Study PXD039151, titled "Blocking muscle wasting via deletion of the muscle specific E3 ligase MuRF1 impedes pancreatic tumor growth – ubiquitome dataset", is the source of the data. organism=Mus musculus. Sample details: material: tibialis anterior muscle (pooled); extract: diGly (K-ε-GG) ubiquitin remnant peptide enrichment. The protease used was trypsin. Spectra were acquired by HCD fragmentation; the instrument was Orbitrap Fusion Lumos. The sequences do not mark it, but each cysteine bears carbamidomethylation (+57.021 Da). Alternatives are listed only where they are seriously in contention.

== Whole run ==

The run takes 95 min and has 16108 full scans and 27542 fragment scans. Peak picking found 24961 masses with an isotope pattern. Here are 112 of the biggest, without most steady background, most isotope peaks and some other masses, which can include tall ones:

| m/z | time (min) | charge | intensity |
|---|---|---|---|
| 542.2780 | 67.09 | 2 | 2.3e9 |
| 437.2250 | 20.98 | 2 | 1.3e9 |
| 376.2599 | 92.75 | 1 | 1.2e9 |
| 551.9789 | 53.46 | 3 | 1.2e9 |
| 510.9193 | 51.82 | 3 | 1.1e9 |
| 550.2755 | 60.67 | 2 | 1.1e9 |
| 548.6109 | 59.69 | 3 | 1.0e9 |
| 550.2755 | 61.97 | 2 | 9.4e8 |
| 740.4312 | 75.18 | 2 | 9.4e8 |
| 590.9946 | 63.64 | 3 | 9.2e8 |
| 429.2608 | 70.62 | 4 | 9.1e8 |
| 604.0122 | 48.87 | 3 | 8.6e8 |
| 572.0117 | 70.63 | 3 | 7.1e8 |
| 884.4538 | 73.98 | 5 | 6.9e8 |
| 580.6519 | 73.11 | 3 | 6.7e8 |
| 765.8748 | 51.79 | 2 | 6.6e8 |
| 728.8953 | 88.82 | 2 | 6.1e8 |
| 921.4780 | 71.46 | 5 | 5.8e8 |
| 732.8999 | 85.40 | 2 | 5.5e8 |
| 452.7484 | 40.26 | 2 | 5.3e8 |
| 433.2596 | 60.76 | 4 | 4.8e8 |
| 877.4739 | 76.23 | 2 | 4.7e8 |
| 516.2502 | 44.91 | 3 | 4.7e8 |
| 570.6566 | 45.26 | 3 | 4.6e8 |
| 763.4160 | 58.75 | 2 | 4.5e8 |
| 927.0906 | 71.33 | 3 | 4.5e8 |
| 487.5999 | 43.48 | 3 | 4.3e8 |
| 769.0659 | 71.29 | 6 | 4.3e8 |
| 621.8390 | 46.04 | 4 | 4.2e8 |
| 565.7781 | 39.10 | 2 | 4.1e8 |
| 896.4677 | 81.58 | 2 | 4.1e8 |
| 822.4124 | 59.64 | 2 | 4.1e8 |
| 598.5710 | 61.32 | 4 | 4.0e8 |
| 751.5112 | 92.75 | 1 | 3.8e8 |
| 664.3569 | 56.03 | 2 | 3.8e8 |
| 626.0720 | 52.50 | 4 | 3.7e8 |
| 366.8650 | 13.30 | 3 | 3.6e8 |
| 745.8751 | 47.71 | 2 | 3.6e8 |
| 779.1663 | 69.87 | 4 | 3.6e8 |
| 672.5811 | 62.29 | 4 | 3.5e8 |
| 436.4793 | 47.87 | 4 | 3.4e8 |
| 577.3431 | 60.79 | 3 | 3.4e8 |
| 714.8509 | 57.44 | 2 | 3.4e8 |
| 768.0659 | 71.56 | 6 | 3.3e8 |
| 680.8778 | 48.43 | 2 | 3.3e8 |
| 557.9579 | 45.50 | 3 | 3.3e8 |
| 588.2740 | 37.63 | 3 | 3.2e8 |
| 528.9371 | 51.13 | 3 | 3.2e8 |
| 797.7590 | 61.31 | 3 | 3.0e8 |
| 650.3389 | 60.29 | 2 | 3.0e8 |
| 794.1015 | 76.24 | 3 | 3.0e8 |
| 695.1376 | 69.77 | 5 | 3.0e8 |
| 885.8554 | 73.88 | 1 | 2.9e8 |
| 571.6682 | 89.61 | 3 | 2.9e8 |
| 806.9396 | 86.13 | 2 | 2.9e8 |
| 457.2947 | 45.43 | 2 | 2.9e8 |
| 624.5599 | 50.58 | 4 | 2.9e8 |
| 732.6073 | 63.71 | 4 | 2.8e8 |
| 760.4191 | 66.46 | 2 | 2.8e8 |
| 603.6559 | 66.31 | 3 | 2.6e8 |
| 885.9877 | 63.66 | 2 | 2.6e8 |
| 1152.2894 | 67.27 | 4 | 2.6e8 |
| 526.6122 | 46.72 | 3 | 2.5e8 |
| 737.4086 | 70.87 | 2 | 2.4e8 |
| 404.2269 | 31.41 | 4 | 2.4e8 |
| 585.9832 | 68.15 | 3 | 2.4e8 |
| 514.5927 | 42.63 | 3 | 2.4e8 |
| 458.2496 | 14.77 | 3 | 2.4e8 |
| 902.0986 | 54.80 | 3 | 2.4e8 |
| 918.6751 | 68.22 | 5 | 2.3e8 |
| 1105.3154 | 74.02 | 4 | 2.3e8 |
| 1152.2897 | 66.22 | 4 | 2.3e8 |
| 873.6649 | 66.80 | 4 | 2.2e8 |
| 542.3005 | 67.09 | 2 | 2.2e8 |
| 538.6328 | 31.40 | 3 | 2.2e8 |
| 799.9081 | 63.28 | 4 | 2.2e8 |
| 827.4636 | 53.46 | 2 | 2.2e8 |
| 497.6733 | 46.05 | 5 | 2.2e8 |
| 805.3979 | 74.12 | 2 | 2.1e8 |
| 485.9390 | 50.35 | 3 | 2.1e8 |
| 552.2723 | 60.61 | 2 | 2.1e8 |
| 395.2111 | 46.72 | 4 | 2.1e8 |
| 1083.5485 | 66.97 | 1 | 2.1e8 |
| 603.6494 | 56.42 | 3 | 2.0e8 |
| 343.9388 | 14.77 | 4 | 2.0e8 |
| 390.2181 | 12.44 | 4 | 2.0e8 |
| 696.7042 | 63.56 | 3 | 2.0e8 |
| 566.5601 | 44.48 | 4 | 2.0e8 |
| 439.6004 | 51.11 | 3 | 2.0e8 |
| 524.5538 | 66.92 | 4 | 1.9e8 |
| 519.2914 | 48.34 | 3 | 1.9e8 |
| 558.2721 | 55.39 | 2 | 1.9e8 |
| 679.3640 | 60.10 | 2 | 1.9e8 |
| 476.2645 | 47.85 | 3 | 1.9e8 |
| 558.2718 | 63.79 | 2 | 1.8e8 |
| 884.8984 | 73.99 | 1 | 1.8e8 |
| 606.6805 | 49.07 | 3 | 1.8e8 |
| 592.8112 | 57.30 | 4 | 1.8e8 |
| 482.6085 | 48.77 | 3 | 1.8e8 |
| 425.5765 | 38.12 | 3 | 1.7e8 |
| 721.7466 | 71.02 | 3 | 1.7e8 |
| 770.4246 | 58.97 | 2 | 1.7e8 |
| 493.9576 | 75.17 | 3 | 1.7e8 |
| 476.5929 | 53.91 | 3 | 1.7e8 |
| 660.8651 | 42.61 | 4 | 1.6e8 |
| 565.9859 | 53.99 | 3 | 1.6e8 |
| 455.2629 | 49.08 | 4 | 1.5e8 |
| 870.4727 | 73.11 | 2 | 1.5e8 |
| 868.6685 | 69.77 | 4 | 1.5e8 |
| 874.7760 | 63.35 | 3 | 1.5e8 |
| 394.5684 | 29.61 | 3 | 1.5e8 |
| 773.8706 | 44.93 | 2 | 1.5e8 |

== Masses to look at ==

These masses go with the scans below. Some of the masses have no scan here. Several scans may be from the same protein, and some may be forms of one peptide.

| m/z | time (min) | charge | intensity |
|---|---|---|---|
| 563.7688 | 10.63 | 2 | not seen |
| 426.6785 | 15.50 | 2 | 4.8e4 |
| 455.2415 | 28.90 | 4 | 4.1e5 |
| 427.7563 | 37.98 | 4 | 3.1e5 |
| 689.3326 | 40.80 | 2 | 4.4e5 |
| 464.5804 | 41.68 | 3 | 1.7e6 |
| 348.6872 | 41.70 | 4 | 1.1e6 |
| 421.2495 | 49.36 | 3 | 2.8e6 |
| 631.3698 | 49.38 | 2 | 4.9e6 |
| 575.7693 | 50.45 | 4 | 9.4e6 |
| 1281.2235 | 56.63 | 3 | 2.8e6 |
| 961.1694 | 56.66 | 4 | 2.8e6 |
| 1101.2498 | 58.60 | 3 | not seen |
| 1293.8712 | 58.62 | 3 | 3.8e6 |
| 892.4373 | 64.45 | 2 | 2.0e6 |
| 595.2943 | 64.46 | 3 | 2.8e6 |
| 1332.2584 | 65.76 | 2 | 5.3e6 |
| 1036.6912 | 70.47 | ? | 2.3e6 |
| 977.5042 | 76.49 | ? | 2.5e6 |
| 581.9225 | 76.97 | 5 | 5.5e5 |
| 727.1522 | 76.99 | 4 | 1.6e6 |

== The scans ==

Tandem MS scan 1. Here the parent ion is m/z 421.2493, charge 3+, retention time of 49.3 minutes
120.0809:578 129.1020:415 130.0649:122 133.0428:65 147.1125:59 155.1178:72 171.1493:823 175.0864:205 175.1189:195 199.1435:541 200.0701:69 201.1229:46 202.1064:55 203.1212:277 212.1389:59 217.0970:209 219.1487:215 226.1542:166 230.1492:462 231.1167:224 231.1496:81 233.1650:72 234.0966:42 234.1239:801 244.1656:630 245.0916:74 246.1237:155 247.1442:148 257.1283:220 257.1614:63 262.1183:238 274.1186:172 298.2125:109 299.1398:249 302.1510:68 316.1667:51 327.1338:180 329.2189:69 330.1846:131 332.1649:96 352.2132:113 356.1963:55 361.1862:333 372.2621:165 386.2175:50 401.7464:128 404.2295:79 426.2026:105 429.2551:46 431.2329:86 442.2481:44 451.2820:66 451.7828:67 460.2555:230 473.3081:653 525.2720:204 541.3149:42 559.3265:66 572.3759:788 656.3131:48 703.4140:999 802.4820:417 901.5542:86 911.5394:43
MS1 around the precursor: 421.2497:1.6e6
Assignments: y1 +K at 147.1125, y2 +P at 244.1656, y3 +K at 372.2621, y4 +T at 473.3081, y5 +V at 572.3759, y6 +M at 703.4140, y6^2 at 352.2132, y7 +V at 802.4820, y7^2 at 401.7464, y8 +V at 901.5542, y8^2 at 451.2820, b2 +NF at 262.1183, b3 +V at 361.1862, b4 +V at 460.2555, b5 +V at 559.3265, y1-H2O at 129.1020, y2-H2O at 226.1542, b2-NH3 at 245.0916, b4-H2O at 442.2481, b5-H2O at 541.3149, a2 at 234.1239, int. VV-CO at 171.1493, int. VV at 199.1435, int. VT at 201.1229, int. VM-CO at 203.1212, int. TK-H2O at 212.1389, int. FV-CO at 219.1487, int. TK at 230.1492, int. VM at 231.1167, int. FV at 247.1442, int. VVV at 298.2125, int. VTK at 329.2189, int. VVM at 330.1846, int. MVT at 332.1649, int. VVVM at 429.2551, int. VMVT at 431.2329, imm(F) at 120.0809, y8^2 M+1 at 451.7828
Peptide matches:
1) NFVVVMVTKPK: 99%
From: UV excision repair protein RAD23 homolog B (Rad23b, P54728)

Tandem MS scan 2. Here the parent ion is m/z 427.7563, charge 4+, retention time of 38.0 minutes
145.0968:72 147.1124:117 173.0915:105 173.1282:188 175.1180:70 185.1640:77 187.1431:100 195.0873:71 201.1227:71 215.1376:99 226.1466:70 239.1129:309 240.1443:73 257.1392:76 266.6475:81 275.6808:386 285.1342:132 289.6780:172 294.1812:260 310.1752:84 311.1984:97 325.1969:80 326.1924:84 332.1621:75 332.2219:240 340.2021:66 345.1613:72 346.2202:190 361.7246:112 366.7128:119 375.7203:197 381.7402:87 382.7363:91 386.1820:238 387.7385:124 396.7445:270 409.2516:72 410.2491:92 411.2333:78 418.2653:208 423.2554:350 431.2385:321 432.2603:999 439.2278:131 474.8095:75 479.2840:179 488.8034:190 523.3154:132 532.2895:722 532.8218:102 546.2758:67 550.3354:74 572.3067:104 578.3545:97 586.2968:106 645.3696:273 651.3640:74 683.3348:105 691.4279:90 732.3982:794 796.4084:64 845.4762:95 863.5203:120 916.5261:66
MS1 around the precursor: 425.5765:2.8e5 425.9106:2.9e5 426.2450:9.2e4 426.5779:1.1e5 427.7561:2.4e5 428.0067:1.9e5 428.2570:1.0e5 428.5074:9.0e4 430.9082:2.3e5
Assignments: y1 +K at 147.1124, y2 +F at 294.1812, y3 +H at 431.2385, y4 +T at 532.2895, y4^2 at 266.6475, y5 +I at 645.3696, y6 +S at 732.3982, y7 +I at 845.4762, y7^2 at 423.2554, y8 +A at 916.5261, b4 at 479.2840, b4^2 at 240.1443, b5 +V at 578.3545, b5^2 at 289.6780, b6 +I at 691.4279, b6^2 at 346.2202, b7^2 +T at 396.7445, b8 +A at 863.5203, b8^2 at 432.2603, b9^2 +I at 488.8034, b3-NH3 at 325.1969, b7-H2O^2 at 387.7385, b10-H2O^2 at 523.3154, int. TA-CO at 145.0968, int. TA at 173.0915, int. IS-CO at 173.1282, int. IT-CO at 187.1431, int. GH at 195.0873, int. IS at 201.1227, int. IT at 215.1376, int. TH at 239.1129, int. HF-CO at 257.1392, int. HF at 285.1342, int. THF at 386.1820, int. SITH at 439.2278
Peptide matches:
1) RKGHVITAISITHFK: 99%
From: Sorting nexin-27 (Snx27, Q3UHD6)

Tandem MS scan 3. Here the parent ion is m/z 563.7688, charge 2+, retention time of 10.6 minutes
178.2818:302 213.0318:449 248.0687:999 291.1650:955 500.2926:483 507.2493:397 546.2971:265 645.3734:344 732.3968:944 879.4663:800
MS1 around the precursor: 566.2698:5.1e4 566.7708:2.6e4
Assignments: y4 at 645.3734, y5 +S at 732.3968, y6 +F at 879.4663, b2 +SC at 248.0687, y3-NH3 at 500.2926
Peptide matches:
1) SCFSQQK[GG]K: 80%
2) SCFSQQKK[GG]: 10%
From: Dystrobrevin alpha (Dtna, Q9D2N4)

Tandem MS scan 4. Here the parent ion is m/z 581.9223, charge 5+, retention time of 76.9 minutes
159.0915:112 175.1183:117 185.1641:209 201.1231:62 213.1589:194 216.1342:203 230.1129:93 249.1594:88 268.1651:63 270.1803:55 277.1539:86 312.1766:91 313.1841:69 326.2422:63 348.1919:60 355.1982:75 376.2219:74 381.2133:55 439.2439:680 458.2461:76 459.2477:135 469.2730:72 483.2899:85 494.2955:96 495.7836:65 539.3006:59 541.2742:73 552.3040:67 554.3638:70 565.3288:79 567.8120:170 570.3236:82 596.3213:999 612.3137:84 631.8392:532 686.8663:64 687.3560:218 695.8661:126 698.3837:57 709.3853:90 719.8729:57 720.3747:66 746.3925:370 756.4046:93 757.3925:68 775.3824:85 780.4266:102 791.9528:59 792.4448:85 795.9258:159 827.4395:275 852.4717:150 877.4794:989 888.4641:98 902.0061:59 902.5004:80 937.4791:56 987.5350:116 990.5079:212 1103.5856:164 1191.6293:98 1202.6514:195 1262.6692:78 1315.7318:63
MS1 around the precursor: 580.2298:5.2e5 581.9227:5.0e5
Assignments: y1 +R at 175.1183, y2 +H at 312.1766, y3 +F at 459.2477, y5 +LH at 709.3853, y5^2 at 355.1982, y6 +A at 780.4266, y7 +P at 877.4794, y7^2 at 439.2439, y8^2 +L at 495.7836, y9^2 +S at 539.3006, y10^2 +G at 567.8120, y11 +G at 1191.6293, y11^2 at 596.3213, y12 +A at 1262.6692, y12^2 at 631.8392, y13^2 +Q at 695.8661, y14^2 +T at 746.3925, y15^2 +V at 795.9258, y16^2 +L at 852.4717, y17^2 +V at 902.0061, b2 +SK at 216.1342, b3 +P at 313.1841, b5 +GL at 483.2899, b6 +S at 570.3236, b7 +W at 756.4046, b8 +A at 827.4395, b9 +Y at 990.5079, b10 +L at 1103.5856, b10^2 at 552.3040, b11 +V at 1202.6514, b12 +L at 1315.7318, y13-H2O^2 at 686.8663, y13-NH3^2 at 687.3560, b6-NH3^2 at 277.1539, int. LV-CO at 185.1641, int. LS at 201.1231, int. LV at 213.1589, int. TQ at 230.1129, int. PGL at 268.1651, int. LVL at 326.2422, int. AYL at 348.1919, int. YLV at 376.2219, int. PGLSW at 541.2742, int. PGLSWA at 612.3137, imm(W) at 159.0915, y17^2 M+1 at 902.5004
Peptide matches:
1) SKPGLSWAYLVLVTQAGGSLPALHFHR: 99%
From: TBC1 domain family member 17 (Tbc1d17, Q8BYH7)

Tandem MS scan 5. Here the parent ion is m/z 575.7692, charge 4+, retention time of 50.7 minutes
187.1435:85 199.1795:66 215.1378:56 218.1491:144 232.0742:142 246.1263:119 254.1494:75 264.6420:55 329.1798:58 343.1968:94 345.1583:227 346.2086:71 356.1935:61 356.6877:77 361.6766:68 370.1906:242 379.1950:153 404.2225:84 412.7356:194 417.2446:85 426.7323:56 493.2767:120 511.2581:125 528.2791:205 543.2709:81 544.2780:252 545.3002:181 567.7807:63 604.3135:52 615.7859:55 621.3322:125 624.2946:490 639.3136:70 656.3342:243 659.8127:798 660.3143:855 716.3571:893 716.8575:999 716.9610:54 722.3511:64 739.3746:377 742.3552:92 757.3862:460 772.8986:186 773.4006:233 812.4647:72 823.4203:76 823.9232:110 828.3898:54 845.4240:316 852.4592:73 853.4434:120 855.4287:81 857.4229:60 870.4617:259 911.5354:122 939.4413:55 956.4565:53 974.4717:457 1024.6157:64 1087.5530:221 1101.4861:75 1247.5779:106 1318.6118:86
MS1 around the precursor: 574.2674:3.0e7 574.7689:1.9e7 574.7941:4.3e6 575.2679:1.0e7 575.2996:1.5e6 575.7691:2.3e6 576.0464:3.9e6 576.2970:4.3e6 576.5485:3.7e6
Assignments: no assignments
Peptide matches: not identified
Part of the spectrum fits: KVDGQQTIIACIESHQFQAK [z=4] - y2 at 218.1491, b3 at 343.1968, y3 at 346.2086, y4 at 493.2767, b5 at 528.2791, y5 at 621.3322, b6 at 656.3342, b7 at 757.3862, y7 at 845.4240, y8 at 974.4717, y9 at 1087.5530, y10 at 1247.5779

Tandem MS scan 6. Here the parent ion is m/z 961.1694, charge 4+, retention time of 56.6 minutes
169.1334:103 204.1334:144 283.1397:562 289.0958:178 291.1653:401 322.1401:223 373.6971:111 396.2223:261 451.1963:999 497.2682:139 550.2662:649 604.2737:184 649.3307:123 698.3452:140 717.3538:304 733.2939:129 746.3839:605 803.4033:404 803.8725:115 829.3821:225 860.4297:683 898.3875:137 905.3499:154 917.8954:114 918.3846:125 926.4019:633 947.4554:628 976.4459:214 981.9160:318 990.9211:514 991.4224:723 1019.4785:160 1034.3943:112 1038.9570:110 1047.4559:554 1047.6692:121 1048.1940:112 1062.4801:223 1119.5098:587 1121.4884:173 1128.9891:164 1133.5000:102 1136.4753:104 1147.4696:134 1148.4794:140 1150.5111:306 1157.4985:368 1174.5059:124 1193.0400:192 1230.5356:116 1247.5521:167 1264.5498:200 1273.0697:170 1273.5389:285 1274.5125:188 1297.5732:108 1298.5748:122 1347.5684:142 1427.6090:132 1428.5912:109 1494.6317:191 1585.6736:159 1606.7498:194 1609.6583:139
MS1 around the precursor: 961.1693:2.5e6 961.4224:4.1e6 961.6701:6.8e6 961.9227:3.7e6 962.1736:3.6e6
Assignments: y2 +GK at 204.1334, y3 +S at 291.1653, y4 +C at 451.1963, y5 +V at 550.2662, y6 +V at 649.3307, y7 +P at 746.3839, y7^2 at 373.6971, y8 +G at 803.4033, y9 +G at 860.4297, y10 +S at 947.4554, y11 +D at 1062.4801, y12 +G at 1119.5098, y13 +Q at 1247.5521, y15 +SC at 1494.6317, y16 +D at 1609.6583, y19^2 +GGK at 926.4019, y20^2 +E at 990.9211, y21^2 +L at 1047.4559, y22^2 +Y at 1128.9891, y23^2 +G at 1157.4985, y24^2 +A at 1193.0400, b3 +SAY at 322.1401, b6 +PGQ at 604.2737, b7 +I at 717.3538, b10 +TSN at 1019.4785, b11 +M at 1150.5111, b12 +F at 1297.5732, b15 +CAG at 1585.6736, b22^2 at 1174.5059, y13-NH3 at 1230.5356, y19-NH3^2 at 917.8954, y20-H2O^2 at 981.9160, y21-NH3^2 at 1038.9570, y23-H2O^2 at 1148.4794, y25-NH3^2 at 1264.5498, b11-NH3 at 1133.5000, int. PGQ at 283.1397, int. CQ at 289.0958, int. PGQI at 396.2223, int. PGQIT at 497.2682, y20^2 M+1 at 991.4224, b12 M+1 at 1298.5748
Peptide matches:
1) SAYPGQITSNMFCAGYLEGGKDSCQGDSGGPVVCSGK: 99%
From: Serine protease 1 (PRSS1, P00760, Bos taurus), a common contaminant

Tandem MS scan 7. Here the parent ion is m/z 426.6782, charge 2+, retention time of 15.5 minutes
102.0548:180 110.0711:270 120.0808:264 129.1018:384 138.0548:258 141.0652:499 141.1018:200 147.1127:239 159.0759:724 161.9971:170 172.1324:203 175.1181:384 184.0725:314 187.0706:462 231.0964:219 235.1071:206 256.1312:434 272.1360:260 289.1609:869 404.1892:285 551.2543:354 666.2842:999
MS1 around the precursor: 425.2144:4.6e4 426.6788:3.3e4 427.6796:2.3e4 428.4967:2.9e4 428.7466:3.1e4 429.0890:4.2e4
Assignments: y1 +R at 175.1181, y2 +N at 289.1609, y3 +D at 404.1892, y4 +F at 551.2543, y5 +D at 666.2842, b2 +GE at 187.0706, y2-NH3 at 272.1360, a2 at 159.0759, imm(E) at 102.0548, imm(F) at 120.0808
Peptide matches:
1) GEDFDNR: 99%
From: Heat shock cognate 71 kDa protein (Hspa8, P63017) (or a close relative)

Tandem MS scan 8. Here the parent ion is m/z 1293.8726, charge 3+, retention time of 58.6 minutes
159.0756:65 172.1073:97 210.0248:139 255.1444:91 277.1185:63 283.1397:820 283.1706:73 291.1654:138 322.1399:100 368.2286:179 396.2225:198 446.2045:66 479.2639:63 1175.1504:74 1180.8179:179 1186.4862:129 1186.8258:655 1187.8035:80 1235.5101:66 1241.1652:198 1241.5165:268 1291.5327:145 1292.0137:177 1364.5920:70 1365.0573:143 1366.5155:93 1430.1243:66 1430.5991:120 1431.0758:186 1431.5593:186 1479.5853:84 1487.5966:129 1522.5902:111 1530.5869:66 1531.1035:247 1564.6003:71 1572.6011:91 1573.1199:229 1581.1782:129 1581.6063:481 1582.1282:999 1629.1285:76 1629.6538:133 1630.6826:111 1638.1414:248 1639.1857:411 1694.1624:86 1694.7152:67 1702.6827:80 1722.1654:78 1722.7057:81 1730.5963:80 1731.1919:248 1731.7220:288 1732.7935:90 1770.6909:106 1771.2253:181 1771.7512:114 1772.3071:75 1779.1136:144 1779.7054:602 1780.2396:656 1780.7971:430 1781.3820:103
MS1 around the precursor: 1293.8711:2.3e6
Assignments: y3 +SGK at 291.1654, y25^2 at 1292.0137, y27^2 +MF at 1431.0758, y30^2 +TSN at 1582.1282, y32^2 +QI at 1702.6827, y33^2 +G at 1731.1919, y34^2 +P at 1779.7054, y34^3 at 1186.8258, b2 +SA at 159.0756, b3 +Y at 322.1399, y28-NH3^2 at 1479.5853, y29-H2O^2 at 1522.5902, y30-H2O^2 at 1573.1199, y31-H2O^2 at 1629.6538, y32-NH3^2 at 1694.1624, y33-NH3^2 at 1722.7057, y34-NH3^2 at 1771.2253, b16-NH3 at 1731.7220, b29-NH3^2 at 1530.5869, int. PGQ at 283.1397, int. PGQI at 396.2225, int. YPGQ at 446.2045
Peptide matches:
1) SAYPGQITSNMFCAGYLEGGKDSCQGDSGGPVVCSGK with a calcium ion in place of two protons (+37.947 Da); the site is not settled: 40%
From: Serine protease 1 (PRSS1, P00760, Bos taurus), a common contaminant, if the peptide is right

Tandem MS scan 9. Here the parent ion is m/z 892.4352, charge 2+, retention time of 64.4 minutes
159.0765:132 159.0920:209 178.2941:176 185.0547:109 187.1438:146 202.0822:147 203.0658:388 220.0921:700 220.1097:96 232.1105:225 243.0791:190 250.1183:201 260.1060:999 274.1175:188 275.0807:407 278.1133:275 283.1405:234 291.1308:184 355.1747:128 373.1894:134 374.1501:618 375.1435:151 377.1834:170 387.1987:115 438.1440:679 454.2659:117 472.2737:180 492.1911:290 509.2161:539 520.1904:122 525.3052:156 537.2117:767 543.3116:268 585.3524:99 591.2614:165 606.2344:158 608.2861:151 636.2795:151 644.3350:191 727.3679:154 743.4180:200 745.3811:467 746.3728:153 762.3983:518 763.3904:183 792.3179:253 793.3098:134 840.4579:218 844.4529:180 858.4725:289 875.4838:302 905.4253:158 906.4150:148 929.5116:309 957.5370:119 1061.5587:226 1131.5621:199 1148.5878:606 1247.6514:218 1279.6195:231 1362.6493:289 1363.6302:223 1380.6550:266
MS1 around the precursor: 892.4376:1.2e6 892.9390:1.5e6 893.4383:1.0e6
Assignments: y2 +SN at 220.0921, y3 +A at 291.1308, y7 at 762.3983, y8 +I at 875.4838, y9 +W at 1061.5587, y10 +S at 1148.5878, y11 +V at 1247.6514, b2 +VC at 260.1060, b3 +N at 374.1501, b4 +Y at 537.2117, b5 +V at 636.2795, b10 at 1279.6195, b11 +T at 1380.6550, y2-H2O at 202.0822, y2-NH3 at 203.0658, y7-NH3 at 745.3811, y7-NH3^2 at 373.1894, y10-NH3 at 1131.5621, b4-NH3 at 520.1904, b11-H2O at 1362.6493, b11-NH3 at 1363.6302, a2 at 232.1105, a4 at 509.2161, a5 at 608.2861, int. AS at 159.0765, int. NY-CO at 250.1183, int. SW at 274.1175, int. CN at 275.0807, int. NY at 278.1133, int. NYV at 377.1834, int. SWI at 387.1987, int. CNY at 438.1440, int. IKQ[Deamidated]T at 472.2737, imm(W) at 159.0920
Peptide matches:
1) VCNYVSWIKQ[Deamidated]TIASN: 98%
From: Serine protease 1 (PRSS1, P00760, Bos taurus), a common contaminant

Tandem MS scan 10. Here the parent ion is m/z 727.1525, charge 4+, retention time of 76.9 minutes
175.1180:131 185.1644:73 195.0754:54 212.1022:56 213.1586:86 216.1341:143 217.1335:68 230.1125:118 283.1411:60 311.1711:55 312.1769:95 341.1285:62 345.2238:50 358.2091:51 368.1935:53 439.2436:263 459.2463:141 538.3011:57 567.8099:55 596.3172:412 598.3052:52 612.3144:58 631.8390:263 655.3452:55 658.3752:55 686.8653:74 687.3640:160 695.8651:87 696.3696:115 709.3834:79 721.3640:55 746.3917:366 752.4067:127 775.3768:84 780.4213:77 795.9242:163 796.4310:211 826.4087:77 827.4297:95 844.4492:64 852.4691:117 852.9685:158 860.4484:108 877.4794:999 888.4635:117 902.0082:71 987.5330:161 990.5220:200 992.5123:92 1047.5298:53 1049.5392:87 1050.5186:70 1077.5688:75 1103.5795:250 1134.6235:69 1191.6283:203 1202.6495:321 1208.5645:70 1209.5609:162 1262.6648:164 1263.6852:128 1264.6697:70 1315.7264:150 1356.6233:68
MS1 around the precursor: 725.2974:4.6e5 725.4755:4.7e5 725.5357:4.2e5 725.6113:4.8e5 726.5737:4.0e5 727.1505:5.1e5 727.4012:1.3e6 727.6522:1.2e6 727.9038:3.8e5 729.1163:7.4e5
The same neutral mass as scan 4, in a different charge state and at about the same time. Shared peaks include that scan's y11^2, y12, y12^2, y13^2, y14^2, y15^2, y16^2 and y17^2.
Assignments: y1 +R at 175.1180, y2 +H at 312.1769, y3 +F at 459.2463, y5 +LH at 709.3834, y6 +A at 780.4213, y7 +P at 877.4794, y7^2 at 439.2436, y10 +GSL at 1134.6235, y10^2 at 567.8099, y11 +G at 1191.6283, y11^2 at 596.3172, y12 +A at 1262.6648, y12^2 at 631.8390, y13^2 +Q at 695.8651, y14^2 +T at 746.3917, y15^2 +V at 795.9242, y16^2 +L at 852.4691, y17^2 +V at 902.0082, b2 +SK at 216.1341, b8 at 827.4297, b9 +Y at 990.5220, b10 +L at 1103.5795, b11 +V at 1202.6495, b12 +L at 1315.7264, b12^2 at 658.3752, y7-NH3 at 860.4484, y13-H2O^2 at 686.8653, y13-NH3^2 at 687.3640, int. LV-CO at 185.1644, int. TQ-H2O at 212.1022, int. LV at 213.1586, int. TQ at 230.1125, int. PGLSWA at 612.3144, y13^2 M+1 at 696.3696, y15^2 M+1 at 796.4310, y16^2 M+1 at 852.9685
Peptide matches:
1) SKPGLSWAYLVLVTQAGGSLPALHFHR: 99%
From: TBC1 domain family member 17 (Tbc1d17, Q8BYH7)

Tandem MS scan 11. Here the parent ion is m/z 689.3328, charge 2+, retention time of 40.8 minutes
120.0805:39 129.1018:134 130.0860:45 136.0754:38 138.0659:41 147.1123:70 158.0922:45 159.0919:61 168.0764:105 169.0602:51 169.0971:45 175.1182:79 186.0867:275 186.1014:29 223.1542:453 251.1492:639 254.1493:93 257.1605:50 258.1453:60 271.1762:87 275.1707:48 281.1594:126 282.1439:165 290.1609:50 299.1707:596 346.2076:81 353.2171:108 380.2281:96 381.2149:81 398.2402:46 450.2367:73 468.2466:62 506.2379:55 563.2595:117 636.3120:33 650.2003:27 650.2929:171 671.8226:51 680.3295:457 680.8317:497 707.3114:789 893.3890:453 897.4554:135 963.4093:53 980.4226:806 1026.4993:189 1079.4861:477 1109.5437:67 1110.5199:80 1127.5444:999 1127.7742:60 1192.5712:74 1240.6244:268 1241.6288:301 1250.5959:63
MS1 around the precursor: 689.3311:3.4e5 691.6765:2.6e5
Assignments: y1 +K at 147.1123, y2 +Q at 275.1707, y3 +A at 346.2076, y4 +C at 506.2379, y5 +G at 563.2595, y6 +S at 650.2929, y7 +G at 707.3114, y8 +W at 893.3890, y9 +S at 980.4226, y10 +V at 1079.4861, y11 +I at 1192.5712, b2 +QG at 186.0867, b3 +I at 299.1707, b4 +V at 398.2402, y1-H2O at 129.1018, y1-NH3 at 130.0860, y2-H2O at 257.1605, y2-NH3 at 258.1453, b2-H2O at 168.0764, b2-NH3 at 169.0602, b3-H2O at 281.1594, b3-NH3 at 282.1439, b4-H2O at 380.2281, b4-NH3 at 381.2149, b5-NH3 at 468.2466, a2 at 158.0922, a3 at 271.1762, parent-H2O^2 at 680.3295, imm(W) at 159.0919, parent-H2O^2 M+1 at 680.8317
Peptide matches:
1) QGIVSWGSGCAQK: 99%
From: Serine protease 1 (PRSS1, P00760, Bos taurus), a common contaminant

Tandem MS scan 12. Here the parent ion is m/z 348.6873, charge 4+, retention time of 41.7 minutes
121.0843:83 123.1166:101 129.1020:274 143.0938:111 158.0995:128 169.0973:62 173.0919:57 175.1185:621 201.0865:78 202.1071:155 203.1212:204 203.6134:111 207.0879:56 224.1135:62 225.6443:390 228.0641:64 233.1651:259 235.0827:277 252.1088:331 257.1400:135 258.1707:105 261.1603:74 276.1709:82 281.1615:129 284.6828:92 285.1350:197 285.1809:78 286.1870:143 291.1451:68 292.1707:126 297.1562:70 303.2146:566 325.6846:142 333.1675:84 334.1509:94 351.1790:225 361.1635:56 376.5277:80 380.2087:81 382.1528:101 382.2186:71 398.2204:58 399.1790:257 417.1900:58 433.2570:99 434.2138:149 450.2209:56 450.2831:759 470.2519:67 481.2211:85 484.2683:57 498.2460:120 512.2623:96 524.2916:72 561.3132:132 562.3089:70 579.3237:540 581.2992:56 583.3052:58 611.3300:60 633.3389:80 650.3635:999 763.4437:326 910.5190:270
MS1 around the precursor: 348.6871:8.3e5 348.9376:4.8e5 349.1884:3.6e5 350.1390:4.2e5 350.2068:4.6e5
Assignments: y1 +R at 175.1185, y2 +K at 303.2146, y3 +F at 450.2831, y3^2 at 225.6443, y4 +E at 579.3237, y5 +A at 650.3635, y5^2 at 325.6846, y6 +I at 763.4437, y7 +F at 910.5190, y8^2 +H at 524.2916, y2-NH3 at 286.1870, y3-NH3 at 433.2570, y4-H2O at 561.3132, y4-H2O^2 at 281.1615, y5-NH3 at 633.3389, a2 at 203.1212, int. AE-CO at 173.0919, int. AE at 201.0865, int. NH-CO at 224.1135, int. FI-CO at 233.1651, int. NH at 252.1088, int. HF-CO at 257.1400, int. FI at 261.1603, int. FK at 276.1709, int. HF at 285.1350, int. VNH at 351.1790, int. HFI at 398.2204, int. NHF at 399.1790, int. VNHF at 498.2460, int. NHFI at 512.2623
Peptide matches:
1) MVNHFIAEFKR: 99%
From: Heat shock cognate 71 kDa protein (Hspa8, P63017)

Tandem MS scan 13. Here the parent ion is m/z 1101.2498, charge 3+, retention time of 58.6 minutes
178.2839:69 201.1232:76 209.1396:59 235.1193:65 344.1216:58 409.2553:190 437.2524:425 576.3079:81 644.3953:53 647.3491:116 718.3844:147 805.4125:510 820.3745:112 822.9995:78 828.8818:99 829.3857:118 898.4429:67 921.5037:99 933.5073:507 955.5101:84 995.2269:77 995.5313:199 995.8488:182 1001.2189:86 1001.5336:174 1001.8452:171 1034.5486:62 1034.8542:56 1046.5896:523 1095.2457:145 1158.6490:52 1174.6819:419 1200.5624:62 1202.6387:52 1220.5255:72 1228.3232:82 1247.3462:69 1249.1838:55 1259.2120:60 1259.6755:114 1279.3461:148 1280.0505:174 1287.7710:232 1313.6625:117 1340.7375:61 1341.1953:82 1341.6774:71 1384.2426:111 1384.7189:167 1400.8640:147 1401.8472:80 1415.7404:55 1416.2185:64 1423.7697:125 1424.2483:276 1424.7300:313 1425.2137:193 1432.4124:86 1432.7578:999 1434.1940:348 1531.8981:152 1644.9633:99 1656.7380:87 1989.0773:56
Assignments: y5 at 576.3079, y6 +A at 647.3491, y7 +A at 718.3844, y8 +S at 805.4125, y9 +K at 933.5073, y10 +L at 1046.5896, y11 +K at 1174.6819, y12 +I at 1287.7710, y12^2 at 644.3953, y13 +L at 1400.8640, y14 +M at 1531.8981, y15 +I at 1644.9633, y15^2 at 822.9995, y21^2 at 1158.6490, y25^2 at 1384.2426, y26^2 +P at 1432.7578, b2 +SI at 201.1232, b4 +VH at 437.2524, b8 at 898.4429, b11 +SNT at 1200.5624, b12 +L at 1313.6625, b15 +NND at 1656.7380, b15^2 at 828.8818, y26-H2O^2 at 1423.7697, y26-NH3^2 at 1424.2483, b15-NH3^2 at 820.3745, a4 at 409.2553, parent-NH3^3 at 1095.2457, int. HP at 235.1193, int. NND at 344.1216, b15^2 M+1 at 829.3857
Peptide matches:
1) SIVHPSYNSNTLNNDIMLIKLKSAASLNSR at M+1: 45%
2) SIVHPSYNSNTLN[Deamidated]NDIMLIKLKSAASLNSR: 25%
3) SIVHPSYNSNTLNN[Deamidated]DIMLIKLKSAASLNSR: 20%
From: Serine protease 1 (PRSS1, P00760, Bos taurus), a common contaminant

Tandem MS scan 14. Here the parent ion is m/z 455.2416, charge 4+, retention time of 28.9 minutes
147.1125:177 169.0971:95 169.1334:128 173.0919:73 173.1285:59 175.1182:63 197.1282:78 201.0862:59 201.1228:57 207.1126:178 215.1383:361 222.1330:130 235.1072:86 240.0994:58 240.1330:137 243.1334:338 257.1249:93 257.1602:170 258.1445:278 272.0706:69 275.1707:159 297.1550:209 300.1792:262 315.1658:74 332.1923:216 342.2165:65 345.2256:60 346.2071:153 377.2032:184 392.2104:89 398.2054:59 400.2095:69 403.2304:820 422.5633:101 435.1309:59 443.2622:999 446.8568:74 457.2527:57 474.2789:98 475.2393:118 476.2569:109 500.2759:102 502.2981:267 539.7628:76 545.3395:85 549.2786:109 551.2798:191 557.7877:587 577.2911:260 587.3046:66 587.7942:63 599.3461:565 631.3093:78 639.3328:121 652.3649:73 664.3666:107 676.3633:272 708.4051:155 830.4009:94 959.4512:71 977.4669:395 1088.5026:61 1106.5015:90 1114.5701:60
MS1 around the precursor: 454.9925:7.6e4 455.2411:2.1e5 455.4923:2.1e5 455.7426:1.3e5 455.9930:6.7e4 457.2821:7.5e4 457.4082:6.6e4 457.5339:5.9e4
Assignments: y1 +K at 147.1125, y2 +Q at 275.1707, y3 +G at 332.1923, y4 +A at 403.2304, y5 +V at 502.2981, y6 +P at 599.3461, y6^2 at 300.1792, y10^3 at 392.2104, b2 +IE at 243.1334, b5 +SEK at 587.3046, y2-H2O at 257.1602, y2-NH3 at 258.1445, y3-NH3 at 315.1658, a2 at 215.1383, int. AGQ at 257.1249
Peptide matches:
1) IESEKGK[GG]DAFPVAGQK: 80%
2) IESEK[GG]GKDAFPVAGQK: 20%
From: UV excision repair protein RAD23 homolog B (Rad23b, P54728)

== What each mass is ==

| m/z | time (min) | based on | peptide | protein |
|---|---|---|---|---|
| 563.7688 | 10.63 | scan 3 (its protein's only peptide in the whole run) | SCFSQQK[GG]K (site uncertain) | Dtna (rests on one peptide) |
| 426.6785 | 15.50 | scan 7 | GEDFDNR | Hspa8 (or a close relative) |
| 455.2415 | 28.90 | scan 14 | IESEKGK[GG]DAFPVAGQK (site uncertain) | Rad23b |
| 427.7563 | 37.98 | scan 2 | RKGHVITAISITHFK | Snx27 |
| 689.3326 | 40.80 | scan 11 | QGIVSWGSGCAQK | PRSS1 of Bos taurus, a contaminant |
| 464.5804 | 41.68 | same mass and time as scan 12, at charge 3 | MVNHFIAEFKR | Hspa8 |
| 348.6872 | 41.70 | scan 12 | MVNHFIAEFKR | Hspa8 |
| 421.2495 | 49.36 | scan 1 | NFVVVMVTKPK | Rad23b |
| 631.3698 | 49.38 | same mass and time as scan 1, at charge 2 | NFVVVMVTKPK | Rad23b |
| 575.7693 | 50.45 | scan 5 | not assigned | - |
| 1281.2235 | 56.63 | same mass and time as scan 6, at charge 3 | SAYPGQITSNMFCAGYLEGGKDSCQGDSGGPVVCSGK | PRSS1 of Bos taurus, a contaminant |
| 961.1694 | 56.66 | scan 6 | SAYPGQITSNMFCAGYLEGGKDSCQGDSGGPVVCSGK | PRSS1 of Bos taurus, a contaminant |
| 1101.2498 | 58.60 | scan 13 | SIVHPSYNSNTLNNDIMLIKLKSAASLNSR at M+1 (modification uncertain) | PRSS1 of Bos taurus, a contaminant |
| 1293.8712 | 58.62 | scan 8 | SAYPGQITSNMFCAGYLEGGKDSCQGDSGGPVVCSGK, carrying a calcium ion in place of two protons (+37.947 Da) at an undetermined site (only a guess) | PRSS1 of Bos taurus, a contaminant, if the peptide is right |
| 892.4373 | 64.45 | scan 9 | VCNYVSWIKQ[Deamidated]TIASN | PRSS1 of Bos taurus, a contaminant |
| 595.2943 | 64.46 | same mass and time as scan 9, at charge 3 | VCNYVSWIKQ[Deamidated]TIASN | PRSS1 of Bos taurus, a contaminant |
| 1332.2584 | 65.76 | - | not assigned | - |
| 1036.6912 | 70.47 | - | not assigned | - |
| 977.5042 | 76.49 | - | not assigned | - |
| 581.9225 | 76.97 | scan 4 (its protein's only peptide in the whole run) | SKPGLSWAYLVLVTQAGGSLPALHFHR | Tbc1d17 (rests on one peptide) |
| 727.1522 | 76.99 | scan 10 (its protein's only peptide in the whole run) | SKPGLSWAYLVLVTQAGGSLPALHFHR | Tbc1d17 (rests on one peptide) |

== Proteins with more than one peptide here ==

- Scans 1 and 14: 2 peptides of UV excision repair protein RAD23 homolog B (Rad23b, P54728). These scans cover residues 30-45 and 68-78 of its 416 residues.
- Scans 6, 9, 11 and 13: 4 peptides of Serine protease 1 (PRSS1, P00760, Bos taurus), a common contaminant. These scans cover residues 93-122, 173-209, 211-223 and 232-246 of its 246 residues. Scan 8 may belong here too.
- Scans 7 and 12: 2 peptides of Heat shock cognate 71 kDa protein (Hspa8, P63017). These scans cover residues 230-247 of its 646 residues. 1 of the peptides could also come from a close relative.